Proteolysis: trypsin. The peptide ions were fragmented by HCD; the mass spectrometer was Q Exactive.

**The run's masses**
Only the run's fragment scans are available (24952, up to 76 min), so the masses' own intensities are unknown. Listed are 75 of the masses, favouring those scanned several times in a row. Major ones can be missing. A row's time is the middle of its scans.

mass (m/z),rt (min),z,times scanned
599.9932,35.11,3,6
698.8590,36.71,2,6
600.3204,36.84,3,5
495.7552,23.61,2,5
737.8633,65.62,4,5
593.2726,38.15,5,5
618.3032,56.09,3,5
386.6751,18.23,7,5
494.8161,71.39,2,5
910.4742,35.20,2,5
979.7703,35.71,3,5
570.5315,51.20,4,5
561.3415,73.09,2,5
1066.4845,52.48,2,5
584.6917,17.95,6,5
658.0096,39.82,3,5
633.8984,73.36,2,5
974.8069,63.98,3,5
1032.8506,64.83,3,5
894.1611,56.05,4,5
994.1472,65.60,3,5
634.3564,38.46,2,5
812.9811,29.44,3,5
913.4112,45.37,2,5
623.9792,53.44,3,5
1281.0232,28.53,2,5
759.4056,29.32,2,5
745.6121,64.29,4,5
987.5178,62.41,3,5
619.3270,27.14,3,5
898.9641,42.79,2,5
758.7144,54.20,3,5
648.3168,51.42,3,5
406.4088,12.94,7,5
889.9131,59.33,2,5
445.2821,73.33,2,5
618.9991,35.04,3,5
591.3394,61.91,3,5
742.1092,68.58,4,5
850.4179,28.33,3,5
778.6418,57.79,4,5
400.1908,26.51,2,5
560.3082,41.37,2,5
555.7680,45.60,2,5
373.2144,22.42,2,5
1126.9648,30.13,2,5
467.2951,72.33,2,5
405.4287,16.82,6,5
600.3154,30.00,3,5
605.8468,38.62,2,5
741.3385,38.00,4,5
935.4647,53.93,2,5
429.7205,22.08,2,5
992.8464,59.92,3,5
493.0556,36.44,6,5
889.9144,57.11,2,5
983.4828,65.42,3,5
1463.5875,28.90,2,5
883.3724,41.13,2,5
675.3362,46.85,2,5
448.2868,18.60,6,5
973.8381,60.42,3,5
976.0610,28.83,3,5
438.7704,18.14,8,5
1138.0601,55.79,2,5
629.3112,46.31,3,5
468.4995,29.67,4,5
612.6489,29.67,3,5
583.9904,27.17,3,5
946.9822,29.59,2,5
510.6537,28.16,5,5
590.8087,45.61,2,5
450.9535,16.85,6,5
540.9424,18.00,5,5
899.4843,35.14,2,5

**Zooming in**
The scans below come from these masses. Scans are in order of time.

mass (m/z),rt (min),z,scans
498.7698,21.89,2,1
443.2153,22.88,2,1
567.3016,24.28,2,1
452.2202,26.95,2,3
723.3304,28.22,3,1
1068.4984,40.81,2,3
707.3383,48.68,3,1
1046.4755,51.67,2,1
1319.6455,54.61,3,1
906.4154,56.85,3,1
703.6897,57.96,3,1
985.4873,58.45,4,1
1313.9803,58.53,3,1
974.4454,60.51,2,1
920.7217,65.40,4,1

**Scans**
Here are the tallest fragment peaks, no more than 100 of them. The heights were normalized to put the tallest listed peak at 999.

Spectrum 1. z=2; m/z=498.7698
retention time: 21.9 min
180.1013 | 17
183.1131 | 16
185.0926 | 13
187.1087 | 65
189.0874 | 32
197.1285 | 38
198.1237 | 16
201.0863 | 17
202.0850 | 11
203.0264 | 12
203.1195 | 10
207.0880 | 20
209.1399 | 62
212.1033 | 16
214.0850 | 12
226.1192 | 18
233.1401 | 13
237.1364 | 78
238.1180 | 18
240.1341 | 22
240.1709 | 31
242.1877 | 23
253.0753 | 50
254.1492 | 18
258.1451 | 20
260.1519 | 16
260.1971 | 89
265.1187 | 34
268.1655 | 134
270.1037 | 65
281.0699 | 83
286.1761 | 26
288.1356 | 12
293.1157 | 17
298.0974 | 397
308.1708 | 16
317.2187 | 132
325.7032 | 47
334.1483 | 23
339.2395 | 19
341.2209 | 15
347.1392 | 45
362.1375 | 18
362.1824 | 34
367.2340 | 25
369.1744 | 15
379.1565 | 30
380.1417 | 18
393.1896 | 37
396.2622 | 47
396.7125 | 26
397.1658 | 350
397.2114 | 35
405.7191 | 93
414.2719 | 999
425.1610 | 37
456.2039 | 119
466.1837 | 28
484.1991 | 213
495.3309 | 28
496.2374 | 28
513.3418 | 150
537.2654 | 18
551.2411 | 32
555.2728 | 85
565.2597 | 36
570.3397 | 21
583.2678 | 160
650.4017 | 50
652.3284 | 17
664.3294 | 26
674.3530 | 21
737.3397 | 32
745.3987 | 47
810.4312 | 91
Assignments:
  414.2719 y4
  298.0974 int C[+57.0215]H
  397.1658 int VC[+57.0215]H
  484.1991 b4
  583.2678 b5
  513.3418 y5
  268.1655 int PGL
  317.2187 y3
  456.2039 a4
  405.7191 y7^2+
  810.4312 y7
  260.1971 y2
  555.2728 a5
  237.1364 int HV
  187.1087 b2
  270.1037 int C[+57.0215]H-CO
  209.1399 int HV-CO
  650.4017 y6
  325.7032 y6^2+
  396.2622 y4-H2O
  347.1392 b3
  197.1285 int VP
  565.2597 b5-H2O
  737.3397 b7
  496.2374 int VC[+57.0215]HV
  466.1837 b4-H2O
  367.2340 int VPGL
  242.1877 y2-H2O
  254.1492 int VPG
  369.1744 b7^2+
Proposed sequence: SVC[+57.0215]HVPGLK
Probability: 0.99
Not ruled out: none

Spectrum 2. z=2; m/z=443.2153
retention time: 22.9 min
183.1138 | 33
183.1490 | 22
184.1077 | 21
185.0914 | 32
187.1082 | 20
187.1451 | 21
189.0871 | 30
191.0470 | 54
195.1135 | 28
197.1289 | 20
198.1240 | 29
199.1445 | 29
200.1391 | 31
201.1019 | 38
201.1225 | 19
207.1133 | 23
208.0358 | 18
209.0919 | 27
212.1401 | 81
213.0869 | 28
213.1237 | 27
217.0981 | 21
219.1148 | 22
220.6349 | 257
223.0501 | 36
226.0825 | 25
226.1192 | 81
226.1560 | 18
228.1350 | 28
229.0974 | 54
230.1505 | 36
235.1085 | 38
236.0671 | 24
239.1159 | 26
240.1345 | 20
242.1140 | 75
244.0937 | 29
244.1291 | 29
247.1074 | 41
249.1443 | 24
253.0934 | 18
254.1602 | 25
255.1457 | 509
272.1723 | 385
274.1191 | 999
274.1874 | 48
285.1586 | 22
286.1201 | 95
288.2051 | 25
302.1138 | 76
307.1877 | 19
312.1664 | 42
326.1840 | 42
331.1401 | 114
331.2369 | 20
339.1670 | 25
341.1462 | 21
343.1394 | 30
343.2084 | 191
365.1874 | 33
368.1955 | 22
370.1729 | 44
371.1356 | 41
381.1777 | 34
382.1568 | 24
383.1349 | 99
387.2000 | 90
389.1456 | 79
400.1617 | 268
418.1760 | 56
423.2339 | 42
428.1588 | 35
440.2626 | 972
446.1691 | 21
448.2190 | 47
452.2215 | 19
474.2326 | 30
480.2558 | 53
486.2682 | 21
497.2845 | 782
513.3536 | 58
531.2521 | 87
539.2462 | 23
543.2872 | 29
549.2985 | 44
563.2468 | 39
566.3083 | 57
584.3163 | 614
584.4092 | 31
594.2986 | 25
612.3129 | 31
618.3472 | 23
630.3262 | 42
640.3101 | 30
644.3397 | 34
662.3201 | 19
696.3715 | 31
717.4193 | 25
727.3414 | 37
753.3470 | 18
Assignments:
  274.1191 a3
  440.2626 y4
  497.2845 y5
  584.3163 y6
  255.1457 y2-NH3
  272.1723 y2
  220.6349 y4^2+
  343.2084 y3
  226.1192 int GPA
  389.1456 b4
  302.1138 b3
  242.1140 int SGP
  566.3083 y6-H2O
  418.1760 a5
  480.2558 y5-NH3
  326.1840 y3-NH3
  423.2339 y4-NH3
  371.1356 b4-H2O
  235.1085 int FS
  428.1588 b5-H2O
  254.1602 y2-H2O
  249.1443 y5^2+
  207.1133 int FS-CO
  217.0981 int FS-H2O
  446.1691 b5
Proposed sequence: D[-18.0106]GFSGPAPR
Probability: 0.85
Not ruled out: none

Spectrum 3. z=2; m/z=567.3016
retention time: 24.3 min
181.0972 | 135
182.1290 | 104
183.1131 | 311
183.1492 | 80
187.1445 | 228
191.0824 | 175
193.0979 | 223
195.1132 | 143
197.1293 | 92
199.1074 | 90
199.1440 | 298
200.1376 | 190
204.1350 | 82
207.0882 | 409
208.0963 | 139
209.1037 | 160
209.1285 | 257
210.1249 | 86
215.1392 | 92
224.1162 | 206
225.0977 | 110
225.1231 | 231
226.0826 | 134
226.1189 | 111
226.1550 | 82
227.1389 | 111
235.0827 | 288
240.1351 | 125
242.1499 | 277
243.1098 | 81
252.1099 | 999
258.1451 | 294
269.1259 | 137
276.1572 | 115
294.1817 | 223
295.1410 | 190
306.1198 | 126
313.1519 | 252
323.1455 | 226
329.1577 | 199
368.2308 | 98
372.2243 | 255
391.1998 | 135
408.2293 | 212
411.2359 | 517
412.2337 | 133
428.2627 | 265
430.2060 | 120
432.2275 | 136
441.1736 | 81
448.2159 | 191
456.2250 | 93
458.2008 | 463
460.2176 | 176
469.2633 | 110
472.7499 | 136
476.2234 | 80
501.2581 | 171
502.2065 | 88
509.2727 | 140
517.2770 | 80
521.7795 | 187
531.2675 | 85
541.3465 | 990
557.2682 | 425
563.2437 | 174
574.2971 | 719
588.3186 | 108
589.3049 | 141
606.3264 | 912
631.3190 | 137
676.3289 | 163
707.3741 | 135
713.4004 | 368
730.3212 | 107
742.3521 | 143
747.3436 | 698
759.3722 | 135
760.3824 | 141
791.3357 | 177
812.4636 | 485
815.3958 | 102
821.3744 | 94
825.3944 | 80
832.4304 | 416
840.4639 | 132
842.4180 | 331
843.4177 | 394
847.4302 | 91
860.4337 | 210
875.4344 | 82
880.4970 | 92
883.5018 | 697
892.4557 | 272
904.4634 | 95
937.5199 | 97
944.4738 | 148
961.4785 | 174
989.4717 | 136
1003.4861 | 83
Assignments:
  606.3264 y5
  242.1499 b2
  892.4557 y8
  225.1231 b2-NH3
  294.1817 y2
  408.2293 y3
  589.3049 y5-NH3
  509.2727 y4
  707.3741 y6
  391.1998 y3-NH3
  588.3186 y5-H2O
  1003.4861 y9-NH3
  875.4344 y8-NH3
Proposed sequence: LQNATPTNFK
Probability: 0.90
Not ruled out: none

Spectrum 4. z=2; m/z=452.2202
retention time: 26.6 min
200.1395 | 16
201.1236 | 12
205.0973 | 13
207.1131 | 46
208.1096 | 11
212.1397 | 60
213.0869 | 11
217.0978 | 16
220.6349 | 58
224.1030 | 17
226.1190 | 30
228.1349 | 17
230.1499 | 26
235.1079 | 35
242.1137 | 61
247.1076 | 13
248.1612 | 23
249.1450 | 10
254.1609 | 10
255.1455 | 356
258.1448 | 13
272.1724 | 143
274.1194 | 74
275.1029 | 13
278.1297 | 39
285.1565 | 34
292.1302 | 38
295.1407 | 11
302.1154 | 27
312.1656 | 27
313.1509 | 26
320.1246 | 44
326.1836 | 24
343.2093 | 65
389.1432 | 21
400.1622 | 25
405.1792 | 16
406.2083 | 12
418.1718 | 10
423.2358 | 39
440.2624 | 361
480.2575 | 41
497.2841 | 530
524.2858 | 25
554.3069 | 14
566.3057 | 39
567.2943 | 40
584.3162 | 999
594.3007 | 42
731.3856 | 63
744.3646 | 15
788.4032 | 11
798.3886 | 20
Relative to scan 2, the neutral mass is about 18.01 Da heavier. Shared peaks include scan 2's y2, y3, y4, y4^2+, y5, y5^2+ and y6. Moved by the same mass: that scan's b3 to 320.1246.
Assignments:
  584.3162 y6
  497.2841 y5
  440.2624 y4
  255.1455 y2-NH3
  272.1724 y2
  343.2093 y3
  731.3856 y7
  242.1137 int SGP
  220.6349 y4^2+
  207.1131 int FS-CO
  320.1246 b3
  480.2575 y5-NH3
  567.2943 y6-NH3
  423.2358 y4-NH3
  566.3057 y6-H2O
  292.1302 a3
  235.1079 int FS
  226.1190 int GPA
  302.1154 b3-H2O
  313.1509 int SGPA
  326.1836 y3-NH3
  389.1432 b4-H2O
  224.1030 int SGP-H2O
  217.0978 int FS-H2O
  205.0973 int GF
  788.4032 y8
  254.1609 y2-H2O
  249.1450 y5^2+
Proposed sequence: DGFSGPAPR
Probability: 0.99
Not ruled out: none

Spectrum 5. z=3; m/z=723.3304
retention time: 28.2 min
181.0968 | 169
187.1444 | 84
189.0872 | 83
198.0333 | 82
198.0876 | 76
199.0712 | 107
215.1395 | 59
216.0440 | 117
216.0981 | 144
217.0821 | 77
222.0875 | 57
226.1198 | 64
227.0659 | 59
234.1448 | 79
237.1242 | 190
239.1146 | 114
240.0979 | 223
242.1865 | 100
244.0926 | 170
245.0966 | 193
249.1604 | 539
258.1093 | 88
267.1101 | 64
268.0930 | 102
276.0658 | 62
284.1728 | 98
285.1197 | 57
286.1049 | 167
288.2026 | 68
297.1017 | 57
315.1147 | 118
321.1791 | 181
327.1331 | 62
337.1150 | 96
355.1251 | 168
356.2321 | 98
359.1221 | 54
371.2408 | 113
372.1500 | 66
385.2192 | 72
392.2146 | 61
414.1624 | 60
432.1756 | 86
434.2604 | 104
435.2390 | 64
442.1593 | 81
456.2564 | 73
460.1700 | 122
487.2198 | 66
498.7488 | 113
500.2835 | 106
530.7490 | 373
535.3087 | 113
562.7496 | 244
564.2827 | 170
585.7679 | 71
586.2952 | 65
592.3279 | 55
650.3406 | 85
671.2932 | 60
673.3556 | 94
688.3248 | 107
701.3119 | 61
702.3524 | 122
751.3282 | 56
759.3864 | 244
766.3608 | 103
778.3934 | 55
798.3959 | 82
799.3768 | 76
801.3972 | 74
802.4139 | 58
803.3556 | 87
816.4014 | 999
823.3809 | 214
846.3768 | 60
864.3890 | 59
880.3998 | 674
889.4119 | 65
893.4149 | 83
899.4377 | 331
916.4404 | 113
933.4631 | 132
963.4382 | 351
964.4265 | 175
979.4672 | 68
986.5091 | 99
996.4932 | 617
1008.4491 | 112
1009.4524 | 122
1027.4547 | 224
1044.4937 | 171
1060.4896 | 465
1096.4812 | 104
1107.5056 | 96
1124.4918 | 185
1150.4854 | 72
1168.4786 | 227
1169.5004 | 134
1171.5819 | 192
Assignments:
  880.3998 y7
  1060.4896 y9-CH4SO
  530.7490 y9-CH4SO^2+
  963.4382 y8-CH4SO
  562.7496 y9^2+
  823.3809 y6
  1124.4918 y9
  1044.4937 b9
  916.4404 b8
  766.3608 y5
  242.1865 b2
  356.2321 b3
  673.3556 b6
  288.2026 y2
  226.1198 y3^2+
Proposed sequence: LKNTSEQDQPM[+15.9949]GGWEM[+31.9898]IR
Probability: 0.55
Not ruled out: LKNTSEQDQPM[+15.9949]GGW[+31.9898]EMIR [0.35]
The doubt is over which residue is modified.

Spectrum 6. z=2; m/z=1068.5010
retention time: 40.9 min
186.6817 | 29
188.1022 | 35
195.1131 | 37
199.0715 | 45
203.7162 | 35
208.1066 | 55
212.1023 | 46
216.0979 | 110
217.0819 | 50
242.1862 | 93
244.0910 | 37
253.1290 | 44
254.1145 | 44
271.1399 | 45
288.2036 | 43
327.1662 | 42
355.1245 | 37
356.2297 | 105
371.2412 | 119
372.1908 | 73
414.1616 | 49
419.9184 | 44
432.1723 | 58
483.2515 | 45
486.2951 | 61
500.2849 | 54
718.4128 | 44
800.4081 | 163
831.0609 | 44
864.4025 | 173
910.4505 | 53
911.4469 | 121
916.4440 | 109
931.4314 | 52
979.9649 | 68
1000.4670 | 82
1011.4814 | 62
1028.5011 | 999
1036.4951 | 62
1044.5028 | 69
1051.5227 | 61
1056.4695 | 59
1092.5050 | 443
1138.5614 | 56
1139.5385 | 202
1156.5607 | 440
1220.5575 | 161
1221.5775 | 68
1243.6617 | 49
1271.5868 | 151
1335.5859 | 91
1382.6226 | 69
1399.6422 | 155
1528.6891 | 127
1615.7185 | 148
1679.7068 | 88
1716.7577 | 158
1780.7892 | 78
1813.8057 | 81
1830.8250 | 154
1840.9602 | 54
Assignments:
  1028.5011 y9-CH4SO
  1092.5050 y9
  1156.5607 y10-CH4SO
  864.4025 y7
  800.4081 y7-CH4SO
  1220.5575 y10
  1716.7577 y15-CH4SO
  1399.6422 y12-CH4SO
  1271.5868 y11-CH4SO
  1615.7185 y14-CH4SO
  1528.6891 y13-CH4SO
  371.2412 y3-CH4SO
  916.4440 b8
  356.2297 b3
  242.1862 b2
  1335.5859 y11
  1679.7068 y14
  1780.7892 y15
  1044.5028 b9
  1036.4951 parent-CH4SO^2+
  432.1723 int NTSE
  500.2849 y4-CH4SO
  288.2036 y2
Proposed sequence: LKNTSEQDQPMGGWEM[+15.9949]IR
Probability: 0.90
Not ruled out: none

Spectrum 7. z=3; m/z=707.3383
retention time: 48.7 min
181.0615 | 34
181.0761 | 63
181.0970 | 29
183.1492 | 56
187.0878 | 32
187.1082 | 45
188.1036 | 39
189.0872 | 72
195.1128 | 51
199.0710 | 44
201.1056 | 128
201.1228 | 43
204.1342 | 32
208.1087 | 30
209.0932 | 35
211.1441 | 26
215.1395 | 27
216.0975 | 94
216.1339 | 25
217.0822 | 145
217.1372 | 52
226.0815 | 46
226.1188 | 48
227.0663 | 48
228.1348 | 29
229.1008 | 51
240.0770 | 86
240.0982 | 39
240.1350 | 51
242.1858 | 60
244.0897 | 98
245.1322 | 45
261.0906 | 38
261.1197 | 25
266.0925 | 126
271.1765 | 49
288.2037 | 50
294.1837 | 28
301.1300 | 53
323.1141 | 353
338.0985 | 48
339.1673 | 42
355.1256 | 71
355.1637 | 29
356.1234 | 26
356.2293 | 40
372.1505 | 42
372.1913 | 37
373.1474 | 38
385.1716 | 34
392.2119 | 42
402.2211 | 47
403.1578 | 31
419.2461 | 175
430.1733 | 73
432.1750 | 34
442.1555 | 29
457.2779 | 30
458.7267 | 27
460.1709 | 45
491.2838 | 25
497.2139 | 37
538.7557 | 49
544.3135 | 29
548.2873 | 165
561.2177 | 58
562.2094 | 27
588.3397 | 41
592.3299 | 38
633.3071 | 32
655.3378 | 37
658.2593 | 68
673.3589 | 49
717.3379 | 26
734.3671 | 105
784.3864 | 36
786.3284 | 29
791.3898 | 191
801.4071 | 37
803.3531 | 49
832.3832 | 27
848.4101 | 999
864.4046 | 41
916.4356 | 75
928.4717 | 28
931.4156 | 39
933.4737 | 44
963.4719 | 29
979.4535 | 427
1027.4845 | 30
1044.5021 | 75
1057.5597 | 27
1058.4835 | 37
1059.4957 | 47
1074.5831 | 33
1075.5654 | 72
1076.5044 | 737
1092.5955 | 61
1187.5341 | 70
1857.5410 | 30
Against scan 6, the neutral mass is about 15.99 Da lighter. Shared peaks include that scan's b2, b3, b8, b9 and y2. Shifted by that mass: scan 6's y7 to 848.4101, y9 to 1076.5044.
Assignments:
  848.4101 y7
  1076.5044 y9
  979.4535 y8
  791.3898 y6
  419.2461 y3
  548.2873 y4
  217.0822 int SE
  201.1056 int PM-CO
  734.3671 y5
  216.0975 int NT
  916.4356 b8
  1044.5021 b9
  430.1733 int GGWE
  189.0872 int TS
  1187.5341 y10-NH3
  242.1858 b2
  301.1300 int GGW
  217.1372 int MI-CO
  229.1008 int PM
  288.2037 y2
  271.1765 y2-NH3
  673.3589 b6
  538.7557 y9^2+
  226.1188 int QP
  1059.4957 y9-H2O isotope
  402.2211 y3-NH3
  460.1709 int SEQD
  245.1322 int MI
  199.0710 int SE-H2O
  372.1505 int QDQ
  356.2293 b3
  188.1036 int NT-CO
  261.0906 int EM
  801.4071 b7
  1058.4835 y9-H2O
  655.3378 b6-H2O
  784.3864 b7-NH3
  432.1750 int NTSE
  457.2779 b4
  1027.4845 b9-NH3
  544.3135 b5
  458.7267 b8^2+
  717.3379 y5-NH3
Proposed sequence: LKNTSEQDQPMGGWEMIR
Probability: 0.99
Not ruled out: none

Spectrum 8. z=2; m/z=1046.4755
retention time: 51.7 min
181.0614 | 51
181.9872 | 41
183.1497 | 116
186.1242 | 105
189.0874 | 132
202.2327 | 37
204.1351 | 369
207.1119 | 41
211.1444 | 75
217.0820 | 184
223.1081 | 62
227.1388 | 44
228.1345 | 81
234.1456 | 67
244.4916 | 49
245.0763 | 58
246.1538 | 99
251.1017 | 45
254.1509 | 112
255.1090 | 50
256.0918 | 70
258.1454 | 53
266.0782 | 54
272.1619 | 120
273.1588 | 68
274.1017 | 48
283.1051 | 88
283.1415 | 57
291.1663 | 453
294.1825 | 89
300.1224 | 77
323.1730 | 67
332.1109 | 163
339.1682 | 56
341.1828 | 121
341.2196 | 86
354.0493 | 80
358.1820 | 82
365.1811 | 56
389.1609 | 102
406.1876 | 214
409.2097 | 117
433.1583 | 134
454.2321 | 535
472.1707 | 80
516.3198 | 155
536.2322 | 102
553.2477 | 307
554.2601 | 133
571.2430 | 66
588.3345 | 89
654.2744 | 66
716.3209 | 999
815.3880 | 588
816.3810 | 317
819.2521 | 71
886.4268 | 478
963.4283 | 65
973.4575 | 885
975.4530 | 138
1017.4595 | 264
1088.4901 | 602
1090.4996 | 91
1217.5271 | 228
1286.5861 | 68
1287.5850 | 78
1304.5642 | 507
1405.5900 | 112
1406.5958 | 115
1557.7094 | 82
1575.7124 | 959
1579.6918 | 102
Assignments:
  716.3209 y5
  973.4575 y8
  1088.4901 y9
  815.3880 y6
  1304.5642 y11
  886.4268 y7
  1217.5271 y10
  406.1876 y3
  217.0820 int SE
  332.1109 int SED
  433.1583 int TSED
  189.0874 int TS
  1406.5958 y12 isotope
  1405.5900 y12
  536.2322 y4-NH3
  389.1609 y3-NH3
  246.1538 y2
  228.1345 int LN
  256.0918 int DSA-H2O
  245.0763 int ED
  258.1454 int SAV
  274.1017 int DSA
Proposed sequence: MQLNSLTSEDSAVYFC[+57.0215]AR
Probability: 0.99
Not ruled out: none

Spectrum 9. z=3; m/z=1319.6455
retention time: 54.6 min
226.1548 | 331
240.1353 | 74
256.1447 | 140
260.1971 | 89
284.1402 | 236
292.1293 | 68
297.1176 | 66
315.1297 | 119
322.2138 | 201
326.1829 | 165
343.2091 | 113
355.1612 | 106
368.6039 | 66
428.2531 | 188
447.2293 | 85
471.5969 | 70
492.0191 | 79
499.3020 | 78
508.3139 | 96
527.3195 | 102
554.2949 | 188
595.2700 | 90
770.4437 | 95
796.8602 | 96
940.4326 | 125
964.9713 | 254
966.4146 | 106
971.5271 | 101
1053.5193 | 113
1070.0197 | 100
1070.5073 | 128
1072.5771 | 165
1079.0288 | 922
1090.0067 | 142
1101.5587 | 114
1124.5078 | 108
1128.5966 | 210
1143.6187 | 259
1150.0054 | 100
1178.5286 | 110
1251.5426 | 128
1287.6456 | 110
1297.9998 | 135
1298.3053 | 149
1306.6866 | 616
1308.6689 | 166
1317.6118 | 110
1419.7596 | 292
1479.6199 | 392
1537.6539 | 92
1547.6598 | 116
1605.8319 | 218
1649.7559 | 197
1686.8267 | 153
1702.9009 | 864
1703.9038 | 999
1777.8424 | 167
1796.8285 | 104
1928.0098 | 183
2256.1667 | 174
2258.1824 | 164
Assignments:
  1703.9038 y16 isotope
  1702.9009 y16
  1306.6866 y13
  1419.7596 y14
  1143.6187 y12
  1605.8319 y15
  1128.5966 y22^2+
  1649.7559 b29^2+
  554.2949 int PGSSPK
  1928.0098 y18
  2256.1667 y22
  326.1829 y3-NH3
  1072.5771 y11
  1251.5426 b11-CH4SO
  315.1297 b4-H2O
  343.2091 y3
  966.4146 b9
  1796.8285 b15
  971.5271 y10
  770.4437 y8
  499.3020 y5
Proposed sequence: ASSSVSYM[+15.9949]HWYQQKPGSSPKPWIYATSNLASGVPAR at M+2
Probability: 0.35
Not ruled out: ASSSVSYM[+15.9949]HWYQ[+0.9840]QKPGSSPKPWIYATSNLASGVPAR at M+1 [0.25]; ASSSVSYM[+15.9949]HWYQQ[+0.9840]KPGSSPKPWIYATSNLASGVPAR at M+1 [0.25]
The extra dalton could be deamidation or an isotope peak.

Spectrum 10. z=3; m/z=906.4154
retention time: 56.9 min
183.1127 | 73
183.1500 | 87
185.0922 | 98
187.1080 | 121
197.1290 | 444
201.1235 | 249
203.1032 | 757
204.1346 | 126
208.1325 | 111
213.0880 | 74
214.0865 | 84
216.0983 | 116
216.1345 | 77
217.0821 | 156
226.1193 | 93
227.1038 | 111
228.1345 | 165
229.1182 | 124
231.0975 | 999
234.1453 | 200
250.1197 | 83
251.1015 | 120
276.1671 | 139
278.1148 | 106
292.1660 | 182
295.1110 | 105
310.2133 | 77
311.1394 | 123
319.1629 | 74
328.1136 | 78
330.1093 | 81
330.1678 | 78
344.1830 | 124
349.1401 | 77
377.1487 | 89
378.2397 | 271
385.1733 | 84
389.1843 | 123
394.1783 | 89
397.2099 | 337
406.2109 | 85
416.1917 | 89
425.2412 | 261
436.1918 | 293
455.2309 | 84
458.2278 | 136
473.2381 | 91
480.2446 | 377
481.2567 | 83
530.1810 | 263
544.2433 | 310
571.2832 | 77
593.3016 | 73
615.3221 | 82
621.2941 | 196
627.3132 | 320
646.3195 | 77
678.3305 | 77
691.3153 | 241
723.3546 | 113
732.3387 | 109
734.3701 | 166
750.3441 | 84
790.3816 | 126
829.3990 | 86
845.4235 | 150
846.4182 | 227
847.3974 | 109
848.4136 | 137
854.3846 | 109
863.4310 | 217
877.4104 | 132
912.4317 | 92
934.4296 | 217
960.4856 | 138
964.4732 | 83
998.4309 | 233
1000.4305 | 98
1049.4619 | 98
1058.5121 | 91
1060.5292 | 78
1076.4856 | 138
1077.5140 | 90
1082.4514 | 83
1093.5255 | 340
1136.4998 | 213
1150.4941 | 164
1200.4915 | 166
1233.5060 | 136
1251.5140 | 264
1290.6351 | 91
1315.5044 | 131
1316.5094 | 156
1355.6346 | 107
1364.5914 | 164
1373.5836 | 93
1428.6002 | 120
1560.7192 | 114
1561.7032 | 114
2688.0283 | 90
Assignments:
  231.0975 b2
  203.1032 a2
  480.2446 y4-CH4SO
  1093.5255 b9
  397.2099 y3
  627.3132 y5-CH4SO
  544.2433 y4
  1251.5140 y11-CH4SO
  425.2412 int PVLD
  691.3153 y5
  998.4309 y8
  934.4296 y8-CH4SO
  863.4310 b7
  1136.4998 y10-CH4SO
  234.1453 y2
  621.2941 b5
  1200.4915 y10
  1316.5094 y11 isotope
  845.4235 b7-H2O
  1076.4856 b9-NH3
  458.2278 b4
  877.4104 y7-CH4SO
  1315.5044 y11
  790.3816 y6-CH4SO
  344.1830 b3
  1428.6002 y12
  1560.7192 y14-CH4SO
  854.3846 y6
  1049.4619 y9-CH4SO
  473.2381 int KNTE
  406.2109 int NYK
  964.4732 b8
  216.1345 y2-H2O
  310.2133 int PVL
  213.0880 b2-H2O
Proposed sequence: TELNYKNTEPVLDSDGSYFM[+15.9949]YSK
Probability: 0.99
Not ruled out: none

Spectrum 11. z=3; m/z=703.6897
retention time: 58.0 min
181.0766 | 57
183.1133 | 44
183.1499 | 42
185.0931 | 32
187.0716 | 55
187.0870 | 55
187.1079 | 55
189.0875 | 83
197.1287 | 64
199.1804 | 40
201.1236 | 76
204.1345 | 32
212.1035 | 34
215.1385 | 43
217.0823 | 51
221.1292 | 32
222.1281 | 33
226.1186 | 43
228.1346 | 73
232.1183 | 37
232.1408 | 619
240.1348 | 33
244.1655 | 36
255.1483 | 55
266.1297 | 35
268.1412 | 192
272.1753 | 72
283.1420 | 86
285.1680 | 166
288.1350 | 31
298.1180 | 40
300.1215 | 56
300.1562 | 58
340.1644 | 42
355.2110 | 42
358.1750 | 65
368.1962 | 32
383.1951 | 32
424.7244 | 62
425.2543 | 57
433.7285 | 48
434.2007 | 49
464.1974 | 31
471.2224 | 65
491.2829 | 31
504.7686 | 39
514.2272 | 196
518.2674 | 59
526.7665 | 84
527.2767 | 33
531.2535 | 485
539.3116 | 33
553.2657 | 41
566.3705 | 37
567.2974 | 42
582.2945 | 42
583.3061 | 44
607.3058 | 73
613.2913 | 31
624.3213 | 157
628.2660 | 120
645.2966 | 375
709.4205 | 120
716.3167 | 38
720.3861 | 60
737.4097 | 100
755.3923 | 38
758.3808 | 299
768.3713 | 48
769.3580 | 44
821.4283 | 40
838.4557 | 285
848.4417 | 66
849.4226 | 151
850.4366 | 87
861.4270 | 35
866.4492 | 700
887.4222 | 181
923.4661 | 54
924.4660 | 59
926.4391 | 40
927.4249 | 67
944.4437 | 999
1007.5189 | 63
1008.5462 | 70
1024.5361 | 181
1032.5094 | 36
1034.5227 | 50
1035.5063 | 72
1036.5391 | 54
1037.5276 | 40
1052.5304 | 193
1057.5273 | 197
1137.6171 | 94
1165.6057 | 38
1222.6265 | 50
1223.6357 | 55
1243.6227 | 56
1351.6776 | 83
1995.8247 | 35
Assignments:
  944.4437 y9
  866.4492 b8
  232.1408 y2
  531.2535 y5
  645.2966 y6
  758.3808 y7
  838.4557 a8
  1057.5273 y10
  514.2272 y5-NH3
  1052.5304 b9
  268.1412 b2-NH3
  1024.5361 a9
  887.4222 y8
  285.1680 b2
  624.3213 b6
  849.4226 b8-NH3
  628.2660 y6-NH3
  737.4097 b7
  1137.6171 a10
  283.1420 int PGQ
  526.7665 b9^2+
  1351.6776 b12
  228.1346 int IN
  1035.5063 b9-NH3
  927.4249 y9-NH3
  848.4417 b8-H2O
  424.7244 b8-H2O^2+
  720.3861 b7-NH3
  300.1562 int GLE
  300.1215 int PSN[+0.9840]
  187.0716 int GE
  1223.6357 b11 isotope
  1222.6265 b11
  1034.5227 b9-H2O
  434.2007 y4
  433.7285 b8^2+
  583.3061 b10^2+
  567.2974 b5
  340.1644 int PGQG
  926.4391 y9-H2O
  1165.6057 b10
  266.1297 y5^2+
  212.1035 int NP
  185.0931 int PS
Proposed sequence: QRPGQGLEWIGEINPSN[+0.9840]GR
Probability: 0.99
Not ruled out: none

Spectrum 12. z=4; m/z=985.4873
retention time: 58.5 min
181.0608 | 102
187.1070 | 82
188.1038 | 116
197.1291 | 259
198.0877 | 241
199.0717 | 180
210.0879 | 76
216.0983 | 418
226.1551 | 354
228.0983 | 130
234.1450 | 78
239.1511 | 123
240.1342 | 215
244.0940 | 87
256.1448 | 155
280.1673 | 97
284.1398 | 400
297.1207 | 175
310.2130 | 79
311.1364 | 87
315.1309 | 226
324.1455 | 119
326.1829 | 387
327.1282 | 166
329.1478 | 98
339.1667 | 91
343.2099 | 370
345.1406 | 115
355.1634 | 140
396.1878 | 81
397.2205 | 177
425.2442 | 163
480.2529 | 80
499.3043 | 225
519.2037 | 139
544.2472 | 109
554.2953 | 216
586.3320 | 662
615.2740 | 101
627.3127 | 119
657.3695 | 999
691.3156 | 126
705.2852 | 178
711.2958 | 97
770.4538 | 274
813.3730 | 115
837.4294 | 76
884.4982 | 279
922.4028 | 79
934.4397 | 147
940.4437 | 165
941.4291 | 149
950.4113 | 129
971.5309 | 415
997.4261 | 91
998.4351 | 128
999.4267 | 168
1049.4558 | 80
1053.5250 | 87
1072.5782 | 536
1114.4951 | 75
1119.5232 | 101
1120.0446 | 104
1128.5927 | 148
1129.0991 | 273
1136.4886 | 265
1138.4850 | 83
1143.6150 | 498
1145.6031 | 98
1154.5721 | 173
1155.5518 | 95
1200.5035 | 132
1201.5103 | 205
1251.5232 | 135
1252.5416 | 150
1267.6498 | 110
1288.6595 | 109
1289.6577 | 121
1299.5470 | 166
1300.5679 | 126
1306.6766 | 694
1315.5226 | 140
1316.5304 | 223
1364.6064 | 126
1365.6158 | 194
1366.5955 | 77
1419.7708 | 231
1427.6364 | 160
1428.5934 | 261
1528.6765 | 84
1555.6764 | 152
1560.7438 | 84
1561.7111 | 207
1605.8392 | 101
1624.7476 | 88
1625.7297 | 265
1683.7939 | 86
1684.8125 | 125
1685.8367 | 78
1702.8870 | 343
Assignments:
  657.3695 y7
  1306.6766 y13
  586.3320 y6
  1072.5782 y11
  1143.6150 y12
  971.5309 y10
  284.1398 int PW
  326.1829 y3-NH3
  343.2099 y3
  226.1551 int KP
  1702.8870 y16
  884.4982 y9
  770.4538 y8
  1129.0991 y22^2+ isotope
  1136.4886 b10
  197.1291 int VP
  1419.7708 y14
  315.1309 b4-H2O
  499.3043 y5
  554.2953 int PGSSPK
  1299.5470 b11
  256.1448 int PW-CO
  1555.6764 b13
  1128.5927 y22^2+
  519.2037 int SYMH
  228.0983 b3-H2O
  950.4113 b9
  1289.6577 y13-NH3
  324.1455 int HW
  1288.6595 y13-H2O
  1605.8392 y15
  329.1478 int PGSS
  187.1070 int SV
Proposed sequence: ASSSVSYMHWYQQKPGSSPKPWIYATSNLASGVPAR
Probability: 0.99
Not ruled out: none
Looks chimeric with: NTEPVLDSDGSYFM[+15.9949]YSK (2+, m/z 984.93): b2 216.0983, y2 234.1450, b3 345.1406, y4 544.2472, y5 691.3156, y8 998.4351, y11 1315.5226

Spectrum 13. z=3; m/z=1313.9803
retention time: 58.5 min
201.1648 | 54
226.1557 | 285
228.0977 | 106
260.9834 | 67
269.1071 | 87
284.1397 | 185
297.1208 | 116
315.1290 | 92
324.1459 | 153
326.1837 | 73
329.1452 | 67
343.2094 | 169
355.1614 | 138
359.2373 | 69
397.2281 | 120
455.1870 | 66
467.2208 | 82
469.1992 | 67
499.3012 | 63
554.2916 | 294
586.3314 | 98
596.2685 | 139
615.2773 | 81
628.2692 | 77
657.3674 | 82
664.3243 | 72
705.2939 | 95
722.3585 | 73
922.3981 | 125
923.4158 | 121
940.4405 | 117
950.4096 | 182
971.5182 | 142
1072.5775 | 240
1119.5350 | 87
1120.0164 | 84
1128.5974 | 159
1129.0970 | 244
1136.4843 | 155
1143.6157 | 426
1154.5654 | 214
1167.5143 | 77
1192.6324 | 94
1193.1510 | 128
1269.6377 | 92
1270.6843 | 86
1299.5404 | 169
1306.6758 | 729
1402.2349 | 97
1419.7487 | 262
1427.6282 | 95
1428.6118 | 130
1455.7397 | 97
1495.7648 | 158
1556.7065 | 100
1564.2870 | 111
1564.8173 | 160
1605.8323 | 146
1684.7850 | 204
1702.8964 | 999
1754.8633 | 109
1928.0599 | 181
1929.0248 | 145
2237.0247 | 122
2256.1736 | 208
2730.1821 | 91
Compared with scan 12, the neutral mass is about 1.00 Da heavier. Recurring here: that scan's y10, y11, y12, y13, y14, y15, y16 and y22^2+.
Assignments:
  1702.8964 y16
  1306.6758 y13
  1143.6157 y12
  554.2916 int PGSSPK
  226.1557 int KP
  1419.7487 y14
  1129.0970 y22^2+ isotope
  1072.5775 y11
  2256.1736 y22
  284.1397 int PW
  950.4096 b9
  1928.0599 y18
  343.2094 y3
  1299.5404 b11
  1128.5974 y22^2+
  1495.7648 y27^2+
  1136.4843 b10
  324.1459 int HW
  1605.8323 y15
  971.5182 y10
  1564.2870 y28^2+
  1754.8633 y31^2+
  228.0977 b3-H2O
  586.3314 y6
  705.2939 b12-H2O^2+
  1427.6282 b12
  1192.6324 y23^2+
  315.1290 b4-H2O
  1119.5350 b20^2+
  269.1071 int MH
  657.3674 y7
  326.1837 y3-NH3
  329.1452 int PGSS
  455.1870 int MHW
  499.3012 y5
Proposed sequence: ASSSVSYMHWYQQ[+0.9840]KPGSSPKPWIYATSNLASGVPAR
Probability: 0.55
Not ruled out: ASSSVSYMHWYQ[+0.9840]QKPGSSPKPWIYATSNLASGVPAR [0.45]
The doubt is over which residue is modified.

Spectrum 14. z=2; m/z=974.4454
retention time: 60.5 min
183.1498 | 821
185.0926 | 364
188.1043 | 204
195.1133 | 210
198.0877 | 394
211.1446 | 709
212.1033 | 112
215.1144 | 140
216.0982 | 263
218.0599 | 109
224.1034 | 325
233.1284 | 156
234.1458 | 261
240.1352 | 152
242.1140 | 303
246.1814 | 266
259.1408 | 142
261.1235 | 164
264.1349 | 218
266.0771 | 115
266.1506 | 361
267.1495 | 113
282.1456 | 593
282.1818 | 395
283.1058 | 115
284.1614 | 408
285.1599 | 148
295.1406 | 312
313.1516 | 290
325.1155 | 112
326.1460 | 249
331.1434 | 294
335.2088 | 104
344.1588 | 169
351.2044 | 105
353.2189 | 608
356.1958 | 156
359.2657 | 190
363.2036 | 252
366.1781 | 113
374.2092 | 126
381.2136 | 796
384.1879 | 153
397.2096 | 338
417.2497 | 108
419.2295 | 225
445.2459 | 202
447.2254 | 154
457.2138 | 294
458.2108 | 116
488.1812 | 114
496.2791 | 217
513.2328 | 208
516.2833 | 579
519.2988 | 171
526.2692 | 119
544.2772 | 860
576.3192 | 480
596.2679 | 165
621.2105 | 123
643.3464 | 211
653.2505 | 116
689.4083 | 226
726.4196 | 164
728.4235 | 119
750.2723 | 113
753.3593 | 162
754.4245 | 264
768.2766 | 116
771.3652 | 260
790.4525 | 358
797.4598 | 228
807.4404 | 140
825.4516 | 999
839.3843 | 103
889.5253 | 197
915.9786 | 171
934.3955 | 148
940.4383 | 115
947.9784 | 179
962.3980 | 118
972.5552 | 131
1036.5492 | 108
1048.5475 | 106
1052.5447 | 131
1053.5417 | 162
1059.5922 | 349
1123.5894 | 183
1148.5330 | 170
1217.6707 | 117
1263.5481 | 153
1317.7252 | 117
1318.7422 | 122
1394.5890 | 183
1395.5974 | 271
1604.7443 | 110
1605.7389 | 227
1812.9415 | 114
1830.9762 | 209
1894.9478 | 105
Assignments:
  198.0877 b2-H2O
  397.2096 y3
  1395.5974 y12 isotope
  216.0982 b2
  234.1458 y2
  326.1460 b3-H2O
  496.2791 y4
  643.3464 y5
  188.1043 a2
  1394.5890 y12
  1148.5330 y10
  344.1588 b3
  1263.5481 y11
  1604.7443 y14
Proposed sequence: NTQPIMDTD[-18.0106]GSYFVYSK
Probability: 0.20
Not ruled out: NTQPIMDT[-18.0106]DGSYFVYSK [0.10]; NTQPIMDTDGS[-18.0106]YFVYSK [0.05]
The doubt is over which residue is modified.

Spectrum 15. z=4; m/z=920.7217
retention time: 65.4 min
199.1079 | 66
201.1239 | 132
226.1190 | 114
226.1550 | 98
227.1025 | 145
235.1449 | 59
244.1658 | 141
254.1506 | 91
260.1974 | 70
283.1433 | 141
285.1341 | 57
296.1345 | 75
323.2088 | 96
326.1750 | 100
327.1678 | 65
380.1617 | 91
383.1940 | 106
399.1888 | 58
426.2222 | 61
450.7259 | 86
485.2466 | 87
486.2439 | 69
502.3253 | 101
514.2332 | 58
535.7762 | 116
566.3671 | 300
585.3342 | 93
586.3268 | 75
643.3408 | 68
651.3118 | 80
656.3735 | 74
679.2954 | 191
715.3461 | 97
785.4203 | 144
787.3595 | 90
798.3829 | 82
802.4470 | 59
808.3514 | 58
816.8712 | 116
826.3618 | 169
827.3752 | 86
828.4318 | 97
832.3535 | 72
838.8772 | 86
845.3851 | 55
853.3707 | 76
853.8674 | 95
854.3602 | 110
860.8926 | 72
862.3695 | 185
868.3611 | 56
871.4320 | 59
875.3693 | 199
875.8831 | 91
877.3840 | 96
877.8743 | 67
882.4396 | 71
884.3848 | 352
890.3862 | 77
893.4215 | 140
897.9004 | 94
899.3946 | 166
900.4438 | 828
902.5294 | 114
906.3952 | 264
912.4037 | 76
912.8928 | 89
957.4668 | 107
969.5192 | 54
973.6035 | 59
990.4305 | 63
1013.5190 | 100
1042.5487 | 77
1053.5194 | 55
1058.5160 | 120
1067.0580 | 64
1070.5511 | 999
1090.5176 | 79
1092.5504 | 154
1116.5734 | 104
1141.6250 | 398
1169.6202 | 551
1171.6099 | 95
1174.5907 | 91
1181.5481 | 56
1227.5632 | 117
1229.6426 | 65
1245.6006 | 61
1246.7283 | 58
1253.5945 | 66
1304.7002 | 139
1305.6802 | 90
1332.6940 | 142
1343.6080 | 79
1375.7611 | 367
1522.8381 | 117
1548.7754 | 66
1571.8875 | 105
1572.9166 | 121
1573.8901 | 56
Assignments:
  1070.5511 b10
  900.4438 b8
  1169.6202 b11
  1141.6250 a11
  1092.5504 y20-NH3^2+
  785.4203 b7
  1332.6940 b12
  201.1239 b2
  535.7762 b10^2+
  902.5294 y8
  502.3253 y4
  1013.5190 b9
  585.3342 b5
  1174.5907 y21^2+
  450.7259 b8^2+
  1090.5176 b19^2+
  1042.5487 a10
  656.3735 b6
  882.4396 b8-H2O
  260.1974 y2
  1053.5194 b10-NH3
Proposed sequence: ISRVEAEDLGVYFC[+57.0215]SQSTHVPPTFGGGTK[+57.0215]LEIK
Probability: 0.25
Not ruled out: ISRVEAEDLGVYFC[+57.0215]SQSTH[+57.0215]VPPTFGGGTKLEIK [0.05]
The doubt is over which residue is modified.

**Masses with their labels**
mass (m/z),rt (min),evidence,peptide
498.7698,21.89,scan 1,SVC[+57.0215]HVPGLK
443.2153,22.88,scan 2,D[-18.0106]GFSGPAPR
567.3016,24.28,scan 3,LQNATPTNFK
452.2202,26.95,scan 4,DGFSGPAPR
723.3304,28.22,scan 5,LKNTSEQDQPM[+15.9949]GGWEM[+31.9898]IR (site uncertain)
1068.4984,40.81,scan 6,LKNTSEQDQPMGGWEM[+15.9949]IR
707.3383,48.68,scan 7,LKNTSEQDQPMGGWEMIR
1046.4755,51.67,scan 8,MQLNSLTSEDSAVYFC[+57.0215]AR
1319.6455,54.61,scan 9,ASSSVSYM[+15.9949]HWYQQKPGSSPKPWIYATSNLASGVPAR at M+2 (uncertain)
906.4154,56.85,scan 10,TELNYKNTEPVLDSDGSYFM[+15.9949]YSK
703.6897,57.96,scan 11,QRPGQGLEWIGEINPSN[+0.9840]GR
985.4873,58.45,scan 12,ASSSVSYMHWYQQKPGSSPKPWIYATSNLASGVPAR
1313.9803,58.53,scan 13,ASSSVSYMHWYQQ[+0.9840]KPGSSPKPWIYATSNLASGVPAR (site uncertain)
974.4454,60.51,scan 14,NTQPIMDTD[-18.0106]GSYFVYSK (only a guess)
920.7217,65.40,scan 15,ISRVEAEDLGVYFC[+57.0215]SQSTHVPPTFGGGTK[+57.0215]LEIK (only a guess)